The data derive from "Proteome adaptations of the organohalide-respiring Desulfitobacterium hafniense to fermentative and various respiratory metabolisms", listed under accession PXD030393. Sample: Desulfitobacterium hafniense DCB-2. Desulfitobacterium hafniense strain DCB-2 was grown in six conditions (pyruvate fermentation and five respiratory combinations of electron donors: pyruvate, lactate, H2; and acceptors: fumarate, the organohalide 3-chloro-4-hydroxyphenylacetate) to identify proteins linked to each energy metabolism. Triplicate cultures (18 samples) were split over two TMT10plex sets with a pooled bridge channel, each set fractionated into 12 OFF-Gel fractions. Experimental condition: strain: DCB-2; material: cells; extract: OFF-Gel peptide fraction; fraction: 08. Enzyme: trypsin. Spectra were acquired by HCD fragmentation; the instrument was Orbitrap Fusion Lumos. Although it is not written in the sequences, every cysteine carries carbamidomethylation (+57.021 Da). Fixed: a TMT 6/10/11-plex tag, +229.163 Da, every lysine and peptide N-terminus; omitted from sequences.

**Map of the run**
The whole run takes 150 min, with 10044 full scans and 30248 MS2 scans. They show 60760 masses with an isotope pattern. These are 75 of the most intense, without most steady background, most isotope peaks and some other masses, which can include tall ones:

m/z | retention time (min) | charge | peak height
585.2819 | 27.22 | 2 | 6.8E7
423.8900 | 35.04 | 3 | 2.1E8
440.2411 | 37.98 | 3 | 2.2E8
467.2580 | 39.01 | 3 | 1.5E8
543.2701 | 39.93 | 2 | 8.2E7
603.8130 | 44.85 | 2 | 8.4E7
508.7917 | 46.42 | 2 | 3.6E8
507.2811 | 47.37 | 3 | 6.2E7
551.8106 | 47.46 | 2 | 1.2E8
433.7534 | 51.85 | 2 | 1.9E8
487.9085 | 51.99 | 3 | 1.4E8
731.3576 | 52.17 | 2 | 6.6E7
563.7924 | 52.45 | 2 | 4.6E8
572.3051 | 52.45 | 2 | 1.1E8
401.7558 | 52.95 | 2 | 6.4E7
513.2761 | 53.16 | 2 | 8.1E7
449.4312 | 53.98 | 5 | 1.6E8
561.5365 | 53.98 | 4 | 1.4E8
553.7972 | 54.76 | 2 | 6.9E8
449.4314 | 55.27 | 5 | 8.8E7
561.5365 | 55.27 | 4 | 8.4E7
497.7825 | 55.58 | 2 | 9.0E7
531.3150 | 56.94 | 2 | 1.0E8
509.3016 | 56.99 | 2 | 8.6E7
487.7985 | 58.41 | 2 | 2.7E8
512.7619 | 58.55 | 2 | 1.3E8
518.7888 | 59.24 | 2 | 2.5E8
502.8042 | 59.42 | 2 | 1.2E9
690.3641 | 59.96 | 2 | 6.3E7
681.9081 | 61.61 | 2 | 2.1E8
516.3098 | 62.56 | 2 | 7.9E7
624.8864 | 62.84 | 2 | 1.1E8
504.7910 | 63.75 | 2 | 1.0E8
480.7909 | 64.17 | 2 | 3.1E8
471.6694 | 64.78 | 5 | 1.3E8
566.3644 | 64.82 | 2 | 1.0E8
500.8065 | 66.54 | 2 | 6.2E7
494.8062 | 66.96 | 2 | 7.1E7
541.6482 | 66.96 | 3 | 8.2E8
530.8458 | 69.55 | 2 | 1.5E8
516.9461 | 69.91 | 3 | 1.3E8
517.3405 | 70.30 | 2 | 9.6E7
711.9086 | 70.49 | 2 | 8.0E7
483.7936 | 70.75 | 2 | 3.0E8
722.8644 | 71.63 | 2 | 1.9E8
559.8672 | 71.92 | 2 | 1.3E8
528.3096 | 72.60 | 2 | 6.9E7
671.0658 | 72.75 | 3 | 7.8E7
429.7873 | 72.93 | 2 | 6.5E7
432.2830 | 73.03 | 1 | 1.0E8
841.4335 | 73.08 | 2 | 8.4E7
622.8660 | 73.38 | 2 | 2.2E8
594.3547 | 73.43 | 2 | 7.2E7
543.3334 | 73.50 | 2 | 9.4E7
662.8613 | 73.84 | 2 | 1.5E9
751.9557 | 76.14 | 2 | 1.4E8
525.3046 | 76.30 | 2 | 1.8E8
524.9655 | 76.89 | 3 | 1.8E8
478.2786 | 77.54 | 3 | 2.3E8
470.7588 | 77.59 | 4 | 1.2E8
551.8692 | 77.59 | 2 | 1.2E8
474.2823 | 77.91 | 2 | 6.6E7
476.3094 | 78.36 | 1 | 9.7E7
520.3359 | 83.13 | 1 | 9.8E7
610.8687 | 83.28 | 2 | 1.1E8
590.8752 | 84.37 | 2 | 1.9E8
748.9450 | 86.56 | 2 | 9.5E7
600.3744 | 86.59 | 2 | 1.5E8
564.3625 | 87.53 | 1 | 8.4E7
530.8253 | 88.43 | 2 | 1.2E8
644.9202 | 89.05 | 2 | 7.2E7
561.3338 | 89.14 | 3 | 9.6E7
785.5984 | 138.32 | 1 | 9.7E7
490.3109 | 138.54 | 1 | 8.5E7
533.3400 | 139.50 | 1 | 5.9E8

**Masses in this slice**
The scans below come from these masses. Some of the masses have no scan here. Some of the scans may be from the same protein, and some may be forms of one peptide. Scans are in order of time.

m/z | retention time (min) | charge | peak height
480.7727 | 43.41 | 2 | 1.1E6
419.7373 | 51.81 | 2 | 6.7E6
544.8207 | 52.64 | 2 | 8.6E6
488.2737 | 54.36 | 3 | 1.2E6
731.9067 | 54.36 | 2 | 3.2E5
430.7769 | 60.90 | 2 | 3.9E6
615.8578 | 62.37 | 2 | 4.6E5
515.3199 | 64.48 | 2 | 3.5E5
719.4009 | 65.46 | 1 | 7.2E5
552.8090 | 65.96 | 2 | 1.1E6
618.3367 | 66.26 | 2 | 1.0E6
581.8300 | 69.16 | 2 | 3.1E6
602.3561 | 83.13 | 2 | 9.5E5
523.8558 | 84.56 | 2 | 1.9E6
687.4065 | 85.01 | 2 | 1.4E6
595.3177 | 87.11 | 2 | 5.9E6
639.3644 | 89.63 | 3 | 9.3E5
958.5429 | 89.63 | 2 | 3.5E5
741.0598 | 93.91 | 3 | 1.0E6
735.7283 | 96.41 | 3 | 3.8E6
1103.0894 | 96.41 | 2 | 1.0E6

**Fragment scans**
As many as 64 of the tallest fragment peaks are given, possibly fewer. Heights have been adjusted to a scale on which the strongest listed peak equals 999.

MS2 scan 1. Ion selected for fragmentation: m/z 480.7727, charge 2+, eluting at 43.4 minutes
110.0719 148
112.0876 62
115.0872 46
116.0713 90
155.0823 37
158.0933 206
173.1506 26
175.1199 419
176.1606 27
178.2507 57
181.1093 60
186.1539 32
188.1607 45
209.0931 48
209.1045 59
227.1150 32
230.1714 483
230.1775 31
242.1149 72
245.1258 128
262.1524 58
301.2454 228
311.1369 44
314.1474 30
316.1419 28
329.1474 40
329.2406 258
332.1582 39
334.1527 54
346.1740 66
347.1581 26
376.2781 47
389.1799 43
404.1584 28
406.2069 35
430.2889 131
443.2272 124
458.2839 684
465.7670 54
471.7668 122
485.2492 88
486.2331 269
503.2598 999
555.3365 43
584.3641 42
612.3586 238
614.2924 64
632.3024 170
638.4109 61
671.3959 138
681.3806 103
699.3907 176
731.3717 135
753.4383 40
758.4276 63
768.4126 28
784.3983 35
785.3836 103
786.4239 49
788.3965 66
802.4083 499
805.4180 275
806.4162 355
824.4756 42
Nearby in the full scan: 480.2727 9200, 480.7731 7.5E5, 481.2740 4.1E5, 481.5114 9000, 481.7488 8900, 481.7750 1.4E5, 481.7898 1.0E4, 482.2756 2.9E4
Peak annotations:
* 112.0876 = immonium R-NH3
* 155.0823 = int PG
* 158.0933 = y1-NH3+
* 175.1199 = y1+
* 230.1714 = tag ion
* 242.1149 = int PGS
* 245.1258 = y2-NH3+
* 262.1524 = y2+
* 301.2454 = a1+
* 329.1474 = int PGSS
* 329.2406 = b1+
* 332.1582 = y3-NH3+
* 389.1799 = y4-NH3+
* 406.2069 = y4+
* 430.2889 = a2+
* 458.2839 = b2+
* 471.7668 = precursor-H2O++
* 485.2492 = y5-H2O+
* 486.2331 = y5-NH3+
* 503.2598 = y5+
* 555.3365 = b3+
* 584.3641 = a4+
* 612.3586 = b4+
* 614.2924 = y6-H2O+
* 632.3024 = y6+
* 671.3959 = a5+
* 681.3806 = b5-H2O+
* 699.3907 = b5+
* 758.4276 = a6+
* 768.4126 = b6-H2O+
* 786.4239 = b6+
Putative IDs:
- VEPGSSR, 99%
From: Lysine--tRNA ligase (lysS, B8FZE8)

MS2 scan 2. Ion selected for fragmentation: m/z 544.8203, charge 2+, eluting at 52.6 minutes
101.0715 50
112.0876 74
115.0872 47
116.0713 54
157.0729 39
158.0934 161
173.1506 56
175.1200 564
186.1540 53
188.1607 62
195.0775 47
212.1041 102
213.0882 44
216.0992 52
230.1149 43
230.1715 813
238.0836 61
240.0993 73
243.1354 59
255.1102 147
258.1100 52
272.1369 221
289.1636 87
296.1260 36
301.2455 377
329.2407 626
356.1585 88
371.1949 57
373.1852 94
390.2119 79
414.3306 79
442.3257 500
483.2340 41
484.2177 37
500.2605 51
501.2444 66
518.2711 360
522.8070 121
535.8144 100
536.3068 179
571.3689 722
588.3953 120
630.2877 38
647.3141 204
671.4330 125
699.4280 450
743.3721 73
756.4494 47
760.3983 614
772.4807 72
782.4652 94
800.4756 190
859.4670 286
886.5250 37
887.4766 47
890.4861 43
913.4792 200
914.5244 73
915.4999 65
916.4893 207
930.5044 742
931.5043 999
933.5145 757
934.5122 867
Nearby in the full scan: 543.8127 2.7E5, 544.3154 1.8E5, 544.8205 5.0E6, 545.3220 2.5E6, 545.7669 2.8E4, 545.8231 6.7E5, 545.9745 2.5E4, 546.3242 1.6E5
Peak annotations:
* 112.0876 = immonium R-NH3
* 158.0934 = y1-NH3+
* 175.1200 = y1+
* 230.1715 = tag ion
* 272.1369 = y2-NH3+
* 289.1636 = y2+
* 301.2455 = a1+
* 329.2407 = b1+
* 371.1949 = int VDGV
* 373.1852 = y3-NH3+
* 390.2119 = y3+
* 535.8144 = precursor-H2O++
* 536.3068 = precursor-NH3++
* 671.4330 = a5+
* 699.4280 = b5+
* 743.3721 = y7-NH3+
* 760.3983 = y7+
* 772.4807 = a6+
* 782.4652 = b6-H2O+
* 800.4756 = b6+
* 886.5250 = a7+
* 914.5244 = b7+
Putative IDs:
- VVDGVTNR, 85%
From: ABC transporter related (Dhaf_2849, B8FXF3)

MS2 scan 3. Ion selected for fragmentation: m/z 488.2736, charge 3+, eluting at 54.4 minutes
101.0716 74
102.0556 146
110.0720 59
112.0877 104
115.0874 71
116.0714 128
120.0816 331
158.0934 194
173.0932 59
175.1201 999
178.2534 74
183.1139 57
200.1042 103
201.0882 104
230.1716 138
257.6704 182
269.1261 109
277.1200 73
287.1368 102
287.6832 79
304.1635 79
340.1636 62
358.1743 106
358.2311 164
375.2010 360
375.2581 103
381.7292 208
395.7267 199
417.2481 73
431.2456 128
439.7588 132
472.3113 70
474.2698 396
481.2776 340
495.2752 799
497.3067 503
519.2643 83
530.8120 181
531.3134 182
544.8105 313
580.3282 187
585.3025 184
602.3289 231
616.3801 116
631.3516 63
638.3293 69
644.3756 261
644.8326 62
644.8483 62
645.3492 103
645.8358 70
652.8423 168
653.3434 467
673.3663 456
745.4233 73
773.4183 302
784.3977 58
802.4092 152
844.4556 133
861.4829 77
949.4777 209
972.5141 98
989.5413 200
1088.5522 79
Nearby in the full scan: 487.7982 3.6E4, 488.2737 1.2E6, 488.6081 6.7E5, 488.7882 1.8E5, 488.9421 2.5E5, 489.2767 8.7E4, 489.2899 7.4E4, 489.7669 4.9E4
Peak annotations:
* 101.0716 = immonium Q
* 102.0556 = immonium E
* 112.0877 = immonium R-NH3
* 120.0816 = immonium F
* 158.0934 = y1-NH3+
* 173.0932 = int EA-CO
* 175.1201 = y1+
* 200.1042 = int AQ
* 201.0882 = int EA
* 230.1716 = tag ion
* 257.6704 = b2++
* 277.1200 = int FE
* 287.1368 = y2-NH3+
* 304.1635 = y2+
* 358.1743 = y3-NH3+
* 358.2311 = b1+
* 375.2010 = y3+
* 395.7267 = b4++
* 431.2456 = b5++
* 474.2698 = y4+
* 495.2752 = b6++
* 497.3067 = b2-NH3+
* 544.8105 = b7++
* 580.3282 = b8++
* 585.3025 = y5-NH3+
* 602.3289 = y5+
* 644.3756 = b3-NH3+
* 644.8483 = b9++
* 673.3663 = y6+
* 773.4183 = b4-NH3+
* 784.3977 = y7-H2O+
* 802.4092 = y7+
* 844.4556 = b5-NH3+
* 861.4829 = b5+
* 949.4777 = y8+
* 972.5141 = b6-NH3+
* 989.5413 = b6+
* 1088.5522 = y9-NH3+
Putative IDs:
- QRFEAQVAER, 99%
From: Lysine--tRNA ligase (lysS, B8FZE8)

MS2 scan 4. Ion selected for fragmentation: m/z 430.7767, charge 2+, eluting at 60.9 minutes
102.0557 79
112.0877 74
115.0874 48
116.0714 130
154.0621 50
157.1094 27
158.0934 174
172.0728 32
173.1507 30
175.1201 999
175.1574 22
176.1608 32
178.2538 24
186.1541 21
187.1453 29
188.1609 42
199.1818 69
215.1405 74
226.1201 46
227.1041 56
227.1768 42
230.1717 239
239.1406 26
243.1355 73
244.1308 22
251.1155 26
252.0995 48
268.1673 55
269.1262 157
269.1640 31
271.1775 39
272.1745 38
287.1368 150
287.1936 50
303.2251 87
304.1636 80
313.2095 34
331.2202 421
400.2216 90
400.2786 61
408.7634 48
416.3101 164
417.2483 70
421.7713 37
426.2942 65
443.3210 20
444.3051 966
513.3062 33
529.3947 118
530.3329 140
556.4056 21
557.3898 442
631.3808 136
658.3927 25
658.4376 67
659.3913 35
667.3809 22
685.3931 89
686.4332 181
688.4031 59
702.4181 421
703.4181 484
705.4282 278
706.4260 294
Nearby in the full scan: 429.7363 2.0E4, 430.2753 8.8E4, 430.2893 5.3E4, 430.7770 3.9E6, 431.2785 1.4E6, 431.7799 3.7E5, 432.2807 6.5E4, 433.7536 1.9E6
Peak annotations: none made
Putative IDs: unidentified

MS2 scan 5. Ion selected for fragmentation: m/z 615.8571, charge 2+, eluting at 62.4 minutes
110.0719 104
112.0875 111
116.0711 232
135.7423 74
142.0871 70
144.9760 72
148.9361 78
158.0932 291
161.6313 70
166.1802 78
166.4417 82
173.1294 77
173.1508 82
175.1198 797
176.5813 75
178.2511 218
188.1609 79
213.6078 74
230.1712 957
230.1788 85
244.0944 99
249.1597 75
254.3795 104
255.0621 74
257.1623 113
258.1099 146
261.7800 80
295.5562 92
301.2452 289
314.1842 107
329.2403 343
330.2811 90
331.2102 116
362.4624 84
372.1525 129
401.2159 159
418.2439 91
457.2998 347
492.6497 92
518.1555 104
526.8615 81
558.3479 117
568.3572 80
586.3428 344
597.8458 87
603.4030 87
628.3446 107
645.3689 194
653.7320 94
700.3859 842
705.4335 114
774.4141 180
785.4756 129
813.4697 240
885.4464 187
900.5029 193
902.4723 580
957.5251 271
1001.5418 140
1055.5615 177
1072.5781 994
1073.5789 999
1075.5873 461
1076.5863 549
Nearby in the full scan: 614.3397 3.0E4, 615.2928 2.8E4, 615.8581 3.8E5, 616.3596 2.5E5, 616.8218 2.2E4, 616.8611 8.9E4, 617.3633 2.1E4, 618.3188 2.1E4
Peak annotations:
* 112.0875 = immonium R-NH3
* 158.0932 = y1-NH3+
* 175.1198 = y1+
* 230.1712 = tag ion
* 244.0944 = int EN
* 257.1623 = y2-NH3+
* 258.1099 = int QE
* 301.2452 = a1+
* 314.1842 = y3-NH3+
* 329.2403 = b1+
* 331.2102 = y3+
* 372.1525 = int QEN
* 401.2159 = y4-NH3+
* 418.2439 = y4+
* 457.2998 = b2+
* 558.3479 = a3+
* 586.3428 = b3+
* 628.3446 = y6-NH3+
* 645.3689 = y6+
* 700.3859 = b4+
* 774.4141 = y7+
* 785.4756 = a5+
* 813.4697 = b5+
* 885.4464 = y8-NH3+
* 900.5029 = b6+
* 902.4723 = y8+
* 957.5251 = b7+
Putative IDs:
- VQENISGVR, 99%
From: ABC transporter related (Dhaf_2849, B8FXF3)

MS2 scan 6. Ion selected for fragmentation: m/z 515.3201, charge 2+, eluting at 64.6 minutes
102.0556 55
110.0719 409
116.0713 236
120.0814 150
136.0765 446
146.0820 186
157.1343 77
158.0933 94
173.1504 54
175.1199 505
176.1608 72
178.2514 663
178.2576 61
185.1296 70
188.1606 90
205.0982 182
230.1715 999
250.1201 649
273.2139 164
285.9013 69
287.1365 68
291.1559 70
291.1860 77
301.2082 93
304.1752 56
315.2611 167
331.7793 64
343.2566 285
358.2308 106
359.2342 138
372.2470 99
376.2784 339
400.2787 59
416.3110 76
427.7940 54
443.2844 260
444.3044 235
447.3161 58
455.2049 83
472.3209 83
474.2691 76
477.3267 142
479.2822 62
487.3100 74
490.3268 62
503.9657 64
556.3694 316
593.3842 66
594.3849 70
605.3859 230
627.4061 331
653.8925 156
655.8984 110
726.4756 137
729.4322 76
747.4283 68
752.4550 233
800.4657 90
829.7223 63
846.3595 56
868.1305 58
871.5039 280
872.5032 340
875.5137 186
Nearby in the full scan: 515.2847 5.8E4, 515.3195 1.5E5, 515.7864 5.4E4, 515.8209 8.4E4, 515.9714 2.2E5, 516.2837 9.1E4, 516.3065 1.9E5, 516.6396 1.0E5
Peak annotations:
* 102.0556 = immonium E
* 158.0933 = y1-NH3+
* 175.1199 = y1+
* 230.1715 = tag ion
* 273.2139 = a1+
* 287.1365 = y2-NH3+
* 301.2082 = b1+
* 372.2470 = b2+
* 443.2844 = b3+
* 474.2691 = y4+
* 556.3694 = b4+
* 627.4061 = b5+
* 726.4756 = b6+
* 729.4322 = y7+
Putative IDs:
- AAALAVER, 99%
From: tRNA-dihydrouridine synthase (Dhaf_0161, B8FZE6)

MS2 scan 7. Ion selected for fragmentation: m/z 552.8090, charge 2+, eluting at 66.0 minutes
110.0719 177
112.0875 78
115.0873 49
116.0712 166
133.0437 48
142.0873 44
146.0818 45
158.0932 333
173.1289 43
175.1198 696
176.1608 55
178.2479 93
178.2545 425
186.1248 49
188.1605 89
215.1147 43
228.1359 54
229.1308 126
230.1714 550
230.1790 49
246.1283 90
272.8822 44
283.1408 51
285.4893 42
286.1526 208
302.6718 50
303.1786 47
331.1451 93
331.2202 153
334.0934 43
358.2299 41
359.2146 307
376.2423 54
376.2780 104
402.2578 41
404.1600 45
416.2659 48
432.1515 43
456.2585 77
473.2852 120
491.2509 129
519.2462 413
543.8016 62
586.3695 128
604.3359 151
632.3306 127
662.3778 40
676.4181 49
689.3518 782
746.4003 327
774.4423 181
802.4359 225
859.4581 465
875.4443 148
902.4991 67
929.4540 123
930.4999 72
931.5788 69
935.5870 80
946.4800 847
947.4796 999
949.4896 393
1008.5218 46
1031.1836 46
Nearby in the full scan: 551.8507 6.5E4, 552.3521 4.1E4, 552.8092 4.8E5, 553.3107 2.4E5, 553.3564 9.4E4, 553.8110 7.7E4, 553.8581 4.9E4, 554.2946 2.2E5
Peak annotations:
* 112.0875 = immonium R-NH3
* 133.0437 = immonium C(cam)
* 158.0932 = y1-NH3+
* 175.1198 = y1+
* 228.1359 = int GLG
* 229.1308 = y2-NH3+
* 230.1714 = tag ion
* 286.1526 = y3-NH3+
* 303.1786 = y3+
* 331.1451 = int CIG
* 331.2202 = a1+
* 359.2146 = b1+
* 416.2659 = y4+
* 456.2585 = y5-NH3+
* 473.2852 = y5+
* 491.2509 = a2+
* 519.2462 = b2+
* 543.8016 = precursor-H2O++
* 586.3695 = y6+
* 604.3359 = a3+
* 632.3306 = b3+
* 689.3518 = b4+
* 746.4003 = y7+
* 774.4423 = a5+
* 802.4359 = b5+
* 859.4581 = b6+
* 902.4991 = a7+
* 930.4999 = b7+
Putative IDs:
- ECIGLGAR, 99%
From: tRNA modification GTPase MnmE (mnmE, Q24M98)

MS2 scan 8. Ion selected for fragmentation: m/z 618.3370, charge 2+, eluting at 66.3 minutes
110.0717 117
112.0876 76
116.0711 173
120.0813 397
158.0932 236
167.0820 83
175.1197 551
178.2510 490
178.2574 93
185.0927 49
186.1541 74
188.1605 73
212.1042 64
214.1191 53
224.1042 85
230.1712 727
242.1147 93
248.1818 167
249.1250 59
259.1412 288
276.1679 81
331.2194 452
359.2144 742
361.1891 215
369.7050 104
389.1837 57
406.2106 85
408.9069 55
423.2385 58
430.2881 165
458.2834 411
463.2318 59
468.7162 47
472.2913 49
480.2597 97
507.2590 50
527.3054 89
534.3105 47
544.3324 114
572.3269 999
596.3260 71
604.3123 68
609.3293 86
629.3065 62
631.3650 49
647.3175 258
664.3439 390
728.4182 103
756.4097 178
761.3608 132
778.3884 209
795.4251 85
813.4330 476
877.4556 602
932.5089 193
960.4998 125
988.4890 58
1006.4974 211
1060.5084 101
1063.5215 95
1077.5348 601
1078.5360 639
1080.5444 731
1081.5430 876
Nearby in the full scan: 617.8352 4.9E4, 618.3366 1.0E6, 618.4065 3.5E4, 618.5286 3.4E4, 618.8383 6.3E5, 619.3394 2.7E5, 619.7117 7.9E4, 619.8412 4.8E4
Peak annotations:
* 112.0876 = immonium R-NH3
* 120.0813 = immonium F
* 158.0932 = y1-NH3+
* 167.0820 = int PS-H2O
* 175.1197 = y1+
* 185.0927 = int PS
* 212.1042 = int NP
* 214.1191 = int VN
* 224.1042 = int PSG-H2O
* 230.1712 = tag ion
* 242.1147 = int PSG
* 249.1250 = int FT
* 259.1412 = y2-NH3+
* 276.1679 = y2+
* 331.2194 = a1+
* 359.2144 = b1+
* 389.1837 = int PSGF
* 406.2106 = y3-NH3+
* 423.2385 = y3+
* 430.2881 = a2+
* 458.2834 = b2+
* 463.2318 = y4-NH3+
* 480.2597 = y4+
* 544.3324 = a3+
* 572.3269 = b3+
* 609.3293 = precursor-H2O++
* 647.3175 = y6-NH3+
* 664.3439 = y6+
* 728.4182 = a5+
* 756.4097 = b5+
* 761.3608 = y7-NH3+
* 778.3884 = y7+
* 795.4251 = b6-H2O+
* 813.4330 = b6+
* 877.4556 = y8+
* 932.5089 = a7+
* 960.4998 = b7+
Putative IDs:
- EVNPSGFTR, 99%
From: CRISPR-associated endonuclease Cas1 (cas1, B8FSL1)

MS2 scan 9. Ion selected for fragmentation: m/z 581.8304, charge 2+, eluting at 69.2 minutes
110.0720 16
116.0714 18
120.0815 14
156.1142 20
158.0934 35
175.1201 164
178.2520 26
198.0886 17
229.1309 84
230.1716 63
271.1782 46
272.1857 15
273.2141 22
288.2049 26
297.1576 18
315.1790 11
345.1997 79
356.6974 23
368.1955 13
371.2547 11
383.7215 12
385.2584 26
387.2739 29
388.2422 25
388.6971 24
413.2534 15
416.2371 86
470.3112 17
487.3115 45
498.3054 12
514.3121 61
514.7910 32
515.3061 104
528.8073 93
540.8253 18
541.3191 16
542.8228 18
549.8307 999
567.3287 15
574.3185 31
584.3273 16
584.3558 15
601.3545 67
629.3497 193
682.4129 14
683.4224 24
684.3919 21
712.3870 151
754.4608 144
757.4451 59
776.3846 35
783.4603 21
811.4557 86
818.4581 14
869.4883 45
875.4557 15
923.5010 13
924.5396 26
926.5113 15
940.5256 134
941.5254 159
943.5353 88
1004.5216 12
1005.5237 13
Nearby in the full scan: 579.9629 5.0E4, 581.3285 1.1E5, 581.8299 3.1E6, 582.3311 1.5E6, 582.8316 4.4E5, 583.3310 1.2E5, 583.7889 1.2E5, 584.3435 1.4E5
Peak annotations:
* 158.0934 = y1-NH3+
* 175.1201 = y1+
* 230.1716 = tag ion
* 271.1782 = y2-NH3+
* 288.2049 = y2+
* 345.1997 = b1+
* 387.2739 = y3+
* 388.2422 = a2+
* 416.2371 = b2+
* 470.3112 = y4-CH4SO+
* 487.3115 = a3+
* 515.3061 = b3+
* 549.8307 = precursor-CH4SO++
* 584.3558 = y5-CH4SO+
* 601.3545 = a4+
* 629.3497 = b4+
* 683.4224 = y6-CH4SO+
* 712.3870 = b5-CH4SO+
* 754.4608 = y7-CH4SO+
* 776.3846 = b5+
* 811.4557 = b6-CH4SO+
* 818.4581 = y7+
* 875.4557 = b6+
* 924.5396 = b7-CH4SO+
Putative IDs:
- DAVNM[Oxidation]VLR, 99%
From: Uncharacterized protein (Dhaf_0753, B8FW31)

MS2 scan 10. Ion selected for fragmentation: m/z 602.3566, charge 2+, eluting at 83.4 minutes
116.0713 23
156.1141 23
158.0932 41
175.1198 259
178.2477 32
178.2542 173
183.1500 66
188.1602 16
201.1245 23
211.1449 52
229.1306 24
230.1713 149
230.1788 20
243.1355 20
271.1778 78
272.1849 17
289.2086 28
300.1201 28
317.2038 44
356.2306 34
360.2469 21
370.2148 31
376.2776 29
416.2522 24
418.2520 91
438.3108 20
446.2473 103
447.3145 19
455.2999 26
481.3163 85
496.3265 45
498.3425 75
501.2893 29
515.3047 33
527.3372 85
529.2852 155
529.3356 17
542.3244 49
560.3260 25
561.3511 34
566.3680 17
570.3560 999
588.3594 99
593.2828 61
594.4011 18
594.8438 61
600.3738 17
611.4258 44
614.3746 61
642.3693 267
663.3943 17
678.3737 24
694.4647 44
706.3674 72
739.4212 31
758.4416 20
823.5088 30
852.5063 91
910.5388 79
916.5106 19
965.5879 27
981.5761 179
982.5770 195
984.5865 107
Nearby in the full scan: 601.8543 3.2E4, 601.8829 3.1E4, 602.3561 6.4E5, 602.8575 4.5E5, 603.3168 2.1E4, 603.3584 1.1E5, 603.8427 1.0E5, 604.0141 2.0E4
Peak annotations:
* 158.0932 = y1-NH3+
* 175.1198 = y1+
* 230.1713 = tag ion
* 271.1778 = y2-NH3+
* 289.2086 = a1+
* 317.2038 = b1+
* 418.2520 = a2+
* 446.2473 = b2+
* 481.3163 = y4-NH3+
* 498.3425 = y4+
* 529.2852 = b3-CH4SO+
* 570.3560 = precursor-CH4SO++
* 593.2828 = b3+
* 594.4011 = y5-NH3+
* 611.4258 = y5+
* 642.3693 = b4-CH4SO+
* 678.3737 = a4+
* 694.4647 = y6-CH4SO+
* 706.3674 = b4+
* 739.4212 = b5-CH4SO+
* 823.5088 = y7-CH4SO+
* 852.5063 = b6-CH4SO+
* 916.5106 = b6+
* 965.5879 = b7-CH4SO+
Putative IDs:
- SEM[Oxidation]IPILR, 99%
From: Transcriptional regulator (Dhaf_4453, B8FVQ5)

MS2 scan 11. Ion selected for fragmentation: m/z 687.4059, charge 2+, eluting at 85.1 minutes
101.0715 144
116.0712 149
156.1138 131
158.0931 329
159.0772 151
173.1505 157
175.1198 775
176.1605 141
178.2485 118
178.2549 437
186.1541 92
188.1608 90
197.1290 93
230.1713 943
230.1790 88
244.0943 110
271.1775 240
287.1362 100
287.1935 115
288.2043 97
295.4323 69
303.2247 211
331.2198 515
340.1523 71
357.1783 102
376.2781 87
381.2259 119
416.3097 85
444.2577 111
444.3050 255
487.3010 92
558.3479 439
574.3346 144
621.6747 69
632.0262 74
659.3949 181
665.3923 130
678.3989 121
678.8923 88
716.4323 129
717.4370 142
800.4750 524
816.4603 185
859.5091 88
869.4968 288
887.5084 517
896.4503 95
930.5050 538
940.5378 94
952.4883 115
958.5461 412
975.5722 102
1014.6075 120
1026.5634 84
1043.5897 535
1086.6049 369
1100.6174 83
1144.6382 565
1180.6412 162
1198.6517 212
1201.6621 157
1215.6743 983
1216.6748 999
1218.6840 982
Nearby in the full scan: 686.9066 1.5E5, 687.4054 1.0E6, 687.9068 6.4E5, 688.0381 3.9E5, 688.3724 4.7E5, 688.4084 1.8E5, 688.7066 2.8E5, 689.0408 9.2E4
Peak annotations:
* 101.0715 = immonium Q
* 158.0931 = y1-NH3+
* 159.0772 = int SA
* 175.1198 = y1+
* 230.1713 = tag ion
* 244.0943 = int NE
* 271.1775 = y2-NH3+
* 287.1362 = int SAQ
* 288.2043 = y2+
* 303.2247 = a1+
* 331.2198 = b1+
* 357.1783 = int LNE
* 416.3097 = a2+
* 444.3050 = b2+
* 487.3010 = y4+
* 558.3479 = b3+
* 574.3346 = y5+
* 678.3989 = precursor-H2O++
* 678.8923 = precursor-NH3++
* 800.4750 = b5+
* 816.4603 = y7+
* 859.5091 = a6+
* 869.4968 = b6-H2O+
* 887.5084 = b6+
* 930.5050 = y8+
* 940.5378 = b7-H2O+
* 958.5461 = b7+
* 1026.5634 = y9-NH3+
* 1043.5897 = y9+
* 1086.6049 = b8+
Putative IDs:
- TLNELSAQLR, 99%
From: Methyl-accepting chemotaxis sensory transducer with Cache sensor (Dhaf_3478, B8FQ35)

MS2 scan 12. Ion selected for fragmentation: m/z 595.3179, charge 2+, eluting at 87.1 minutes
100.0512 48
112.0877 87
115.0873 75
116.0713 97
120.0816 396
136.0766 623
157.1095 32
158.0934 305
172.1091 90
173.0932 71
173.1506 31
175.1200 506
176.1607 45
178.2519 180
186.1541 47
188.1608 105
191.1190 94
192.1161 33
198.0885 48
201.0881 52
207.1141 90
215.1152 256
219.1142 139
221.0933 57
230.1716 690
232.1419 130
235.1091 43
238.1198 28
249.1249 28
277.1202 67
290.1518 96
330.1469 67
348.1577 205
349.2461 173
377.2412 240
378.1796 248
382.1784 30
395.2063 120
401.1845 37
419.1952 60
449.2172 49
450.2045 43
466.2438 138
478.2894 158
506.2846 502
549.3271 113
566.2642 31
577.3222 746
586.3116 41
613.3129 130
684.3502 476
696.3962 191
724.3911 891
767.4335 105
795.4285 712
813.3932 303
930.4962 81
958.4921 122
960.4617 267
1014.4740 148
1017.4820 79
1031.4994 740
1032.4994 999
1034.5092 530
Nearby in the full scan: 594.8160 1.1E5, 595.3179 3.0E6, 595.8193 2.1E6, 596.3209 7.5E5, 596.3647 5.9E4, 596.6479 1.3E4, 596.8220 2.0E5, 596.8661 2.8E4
Peak annotations:
* 112.0877 = immonium R-NH3
* 120.0816 = immonium F
* 136.0766 = immonium Y
* 157.1095 = y1-H2O+
* 158.0934 = y1-NH3+
* 173.0932 = int EA-CO
* 175.1200 = y1+
* 191.1190 = int AF-CO
* 201.0881 = int EA
* 207.1141 = int AY-CO
* 215.1152 = y2-NH3+
* 219.1142 = int AF
* 221.0933 = int YG
* 230.1716 = tag ion
* 232.1419 = y2+
* 235.1091 = int AY
* 290.1518 = int AFA
* 330.1469 = int EAF-H2O
* 348.1577 = int EAF
* 349.2461 = a1+
* 377.2412 = b1+
* 378.1796 = y3-NH3+
* 382.1784 = int FAY
* 395.2063 = y3+
* 419.1952 = int EAFA
* 449.2172 = y4-NH3+
* 466.2438 = y4+
* 478.2894 = a2+
* 506.2846 = b2+
* 549.3271 = a3+
* 577.3222 = b3+
* 586.3116 = precursor-H2O++
* 613.3129 = y5+
* 684.3502 = y6+
* 696.3962 = a4+
* 724.3911 = b4+
* 767.4335 = a5+
* 795.4285 = b5+
* 813.3932 = y7+
* 930.4962 = a6+
* 958.4921 = b6+
Putative IDs:
- FEAFAYGR, 99%
From: Lysine--tRNA ligase (lysS, B8FZE8)

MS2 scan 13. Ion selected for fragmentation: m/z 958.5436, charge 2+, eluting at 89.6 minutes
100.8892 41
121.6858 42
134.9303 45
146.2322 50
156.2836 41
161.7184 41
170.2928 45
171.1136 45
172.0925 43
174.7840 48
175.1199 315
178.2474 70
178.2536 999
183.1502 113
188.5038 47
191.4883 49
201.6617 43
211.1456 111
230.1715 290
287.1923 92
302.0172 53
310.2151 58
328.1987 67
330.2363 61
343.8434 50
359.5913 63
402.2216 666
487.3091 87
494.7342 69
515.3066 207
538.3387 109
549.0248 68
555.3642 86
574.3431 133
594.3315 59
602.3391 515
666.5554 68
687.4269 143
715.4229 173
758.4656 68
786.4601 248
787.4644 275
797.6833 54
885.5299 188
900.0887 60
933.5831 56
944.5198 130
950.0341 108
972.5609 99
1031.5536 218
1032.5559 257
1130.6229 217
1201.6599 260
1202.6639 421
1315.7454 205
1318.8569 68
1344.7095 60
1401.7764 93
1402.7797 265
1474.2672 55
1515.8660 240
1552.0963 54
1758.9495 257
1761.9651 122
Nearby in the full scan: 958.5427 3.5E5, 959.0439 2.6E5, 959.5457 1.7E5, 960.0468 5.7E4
Peak annotations:
* 171.1136 = int AV
* 175.1199 = y1+
* 183.1502 = int PI-CO
* 211.1456 = int PI
* 230.1715 = tag ion
* 287.1923 = b1+
* 310.2151 = int PIV
* 328.1987 = y3-NH3+
* 402.2216 = b2+
* 487.3091 = a3+
* 515.3066 = b3+
* 538.3387 = y5-NH3+
* 555.3642 = y5+
* 574.3431 = a4+
* 602.3391 = b4+
* 687.4269 = a5+
* 715.4229 = b5+
* 758.4656 = a6+
* 786.4601 = b6+
* 885.5299 = b7+
* 944.5198 = y10+
* 950.0341 = precursor-NH3++
* 972.5609 = b8+
* 1031.5536 = y11+
* 1032.5559 = y11+ isotope
* 1130.6229 = b10+
* 1201.6599 = y13+
* 1401.7764 = y15+
Putative IDs:
- GDLSIAVSTGGSSPIVAR, 99%
From: precorrin-2 dehydrogenase (Dhaf_3356, B8G2M4)

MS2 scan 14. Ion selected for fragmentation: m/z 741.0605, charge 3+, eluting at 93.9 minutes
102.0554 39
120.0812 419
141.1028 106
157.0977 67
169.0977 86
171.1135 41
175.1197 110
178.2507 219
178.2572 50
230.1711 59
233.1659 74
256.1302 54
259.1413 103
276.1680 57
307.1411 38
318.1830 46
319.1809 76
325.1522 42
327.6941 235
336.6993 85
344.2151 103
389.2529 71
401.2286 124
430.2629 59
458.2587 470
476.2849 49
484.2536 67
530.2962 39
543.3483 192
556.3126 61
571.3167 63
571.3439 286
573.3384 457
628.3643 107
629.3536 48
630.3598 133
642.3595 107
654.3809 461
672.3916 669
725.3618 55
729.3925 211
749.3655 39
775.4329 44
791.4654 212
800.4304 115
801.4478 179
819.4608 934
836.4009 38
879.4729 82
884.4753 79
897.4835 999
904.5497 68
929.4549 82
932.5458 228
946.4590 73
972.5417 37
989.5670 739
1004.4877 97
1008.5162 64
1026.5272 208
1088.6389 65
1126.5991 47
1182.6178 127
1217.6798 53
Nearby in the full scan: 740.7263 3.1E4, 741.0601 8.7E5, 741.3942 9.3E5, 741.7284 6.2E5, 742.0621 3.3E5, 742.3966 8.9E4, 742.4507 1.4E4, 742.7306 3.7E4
Peak annotations:
* 102.0554 = immonium E
* 120.0812 = immonium F
* 157.0977 = int GV
* 171.1135 = int IG
* 175.1197 = y1+
* 230.1711 = tag ion
* 259.1413 = y2-NH3+
* 276.1680 = y2+
* 318.1830 = int FIG
* 344.2151 = b1+
* 389.2529 = y3+
* 430.2629 = a2+
* 458.2587 = b2+
* 476.2849 = y4+
* 543.3483 = a3+
* 556.3126 = y5-NH3+
* 571.3439 = b3+
* 573.3384 = y5+
* 654.3809 = b4-H2O+
* 672.3916 = b4+
* 791.4654 = a5+
* 801.4478 = b5-H2O+
* 819.4608 = b5+
* 904.5497 = a6+
* 932.5458 = b6+
* 972.5417 = b7-NH3+
* 989.5670 = b7+
* 1004.4877 = y9+
* 1088.6389 = b8+
* 1217.6798 = b9+
Putative IDs:
- NNITFIGVEP[Oxidation]ASCPSLTR, 55%
- NNITFIGVEPASCP[Oxidation]SLTR, 5%
From: tryptophan synthase (Dhaf_0861, B8FX38), if the peptide is right

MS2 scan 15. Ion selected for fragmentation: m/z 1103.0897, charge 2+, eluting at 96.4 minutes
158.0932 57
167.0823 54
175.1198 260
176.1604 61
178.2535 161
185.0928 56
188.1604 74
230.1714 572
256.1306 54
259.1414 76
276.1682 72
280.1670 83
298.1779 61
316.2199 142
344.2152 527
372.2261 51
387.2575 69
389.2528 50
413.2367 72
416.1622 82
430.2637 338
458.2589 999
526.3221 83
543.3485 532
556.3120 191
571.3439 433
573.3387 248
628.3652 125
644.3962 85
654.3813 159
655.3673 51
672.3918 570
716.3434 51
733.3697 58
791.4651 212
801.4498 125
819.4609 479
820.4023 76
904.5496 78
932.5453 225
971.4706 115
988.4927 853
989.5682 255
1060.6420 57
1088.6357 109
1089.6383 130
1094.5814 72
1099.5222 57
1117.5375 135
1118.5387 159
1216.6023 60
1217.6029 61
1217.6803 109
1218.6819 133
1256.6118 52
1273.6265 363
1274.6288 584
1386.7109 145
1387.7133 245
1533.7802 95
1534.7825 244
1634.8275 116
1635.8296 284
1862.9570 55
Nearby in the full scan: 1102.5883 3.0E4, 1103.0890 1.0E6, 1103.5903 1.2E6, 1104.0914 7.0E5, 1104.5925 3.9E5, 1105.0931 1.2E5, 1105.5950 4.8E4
Peak annotations:
* 158.0932 = y1-NH3+
* 167.0823 = int PS-H2O
* 175.1198 = y1+
* 185.0928 = int PS
* 230.1714 = tag ion
* 256.1306 = int PAS
* 259.1414 = y2-NH3+
* 276.1682 = y2+
* 280.1670 = int PSL-H2O
* 298.1779 = int PSL
* 316.2199 = a1+
* 344.2152 = b1+
* 372.2261 = y3-NH3+
* 389.2528 = y3+
* 416.1622 = int PASC
* 430.2637 = a2+
* 458.2589 = b2+
* 543.3485 = a3+
* 556.3120 = y5-NH3+
* 571.3439 = b3+
* 573.3387 = y5+
* 644.3962 = a4+
* 654.3813 = b4-H2O+
* 655.3673 = b4-NH3+
* 672.3918 = b4+
* 716.3434 = y6-NH3+
* 733.3697 = y6+
* 791.4651 = a5+
* 801.4498 = b5-H2O+
* 819.4609 = b5+
* 820.4023 = y7+
* 904.5496 = a6+
* 932.5453 = b6+
* 971.4706 = y9-NH3+
* 988.4927 = y9+
* 989.5682 = b7+
* 1060.6420 = a8+
* 1088.6357 = b8+
* 1089.6383 = b8+ isotope
* 1094.5814 = precursor-NH3++
* 1099.5222 = y10-H2O+
* 1117.5375 = y10+
* 1118.5387 = y10+ isotope
* 1216.6023 = y11+
* 1217.6029 = y11+ isotope
* 1217.6803 = b9+
* 1218.6819 = b9+ isotope
* 1256.6118 = y12-NH3+
* 1273.6265 = y12+
* 1386.7109 = y13+
* 1387.7133 = y13+ isotope
* 1533.7802 = y14+
* 1634.8275 = y15+
Putative IDs:
- NNITFIGVEPASCPSLTR, 99%
From: tryptophan synthase (Dhaf_0861, B8FX38)

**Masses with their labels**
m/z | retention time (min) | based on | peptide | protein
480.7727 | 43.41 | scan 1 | VEPGSSR | lysS
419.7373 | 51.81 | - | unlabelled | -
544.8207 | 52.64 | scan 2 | VVDGVTNR | ABC transporter related (B8FXF3)
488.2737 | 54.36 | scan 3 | QRFEAQVAER | lysS
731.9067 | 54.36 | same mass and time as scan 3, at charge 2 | QRFEAQVAER | lysS
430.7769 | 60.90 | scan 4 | unlabelled | -
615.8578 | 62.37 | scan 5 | VQENISGVR | ABC transporter related (B8FXF3)
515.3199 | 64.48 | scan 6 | AAALAVER | tRNA-dihydrouridine synthase (B8FZE6)
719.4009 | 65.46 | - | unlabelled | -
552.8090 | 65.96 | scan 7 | ECIGLGAR | mnmE
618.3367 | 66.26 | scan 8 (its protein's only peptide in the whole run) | EVNPSGFTR | cas1 (rests on one peptide)
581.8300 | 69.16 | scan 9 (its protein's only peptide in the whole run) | DAVNM[Oxidation]VLR | Uncharacterized protein (B8FW31) (rests on one peptide)
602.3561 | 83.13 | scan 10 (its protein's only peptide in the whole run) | SEM[Oxidation]IPILR | Transcriptional regulator (B8FVQ5) (rests on one peptide)
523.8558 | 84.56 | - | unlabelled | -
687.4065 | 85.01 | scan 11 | TLNELSAQLR | Methyl-accepting chemotaxis sensory transducer with Cache sensor (B8FQ35)
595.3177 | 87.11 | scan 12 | FEAFAYGR | lysS
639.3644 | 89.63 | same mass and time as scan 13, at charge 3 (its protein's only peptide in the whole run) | GDLSIAVSTGGSSPIVAR | precorrin-2 dehydrogenase (B8G2M4) (rests on one peptide)
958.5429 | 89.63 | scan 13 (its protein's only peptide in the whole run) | GDLSIAVSTGGSSPIVAR | precorrin-2 dehydrogenase (B8G2M4) (rests on one peptide)
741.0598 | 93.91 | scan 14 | NNITFIGVEP[Oxidation]ASCPSLTR (uncertain) | tryptophan synthase (B8FX38), if the peptide is right
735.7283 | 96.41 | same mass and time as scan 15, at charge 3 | NNITFIGVEPASCPSLTR | tryptophan synthase (B8FX38)
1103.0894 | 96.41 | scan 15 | NNITFIGVEPASCPSLTR | tryptophan synthase (B8FX38)

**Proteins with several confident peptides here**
- Scans 1, 3 and 12: 3 peptides of Lysine--tRNA ligase (lysS, B8FZE8). These scans cover residues 343-349, 395-402 and 419-428 of its 488 residues.
- Scans 2 and 5: 2 peptides of ABC transporter related (Dhaf_2849, B8FXF3). These scans cover residues 42-49 and 200-208 of its 595 residues.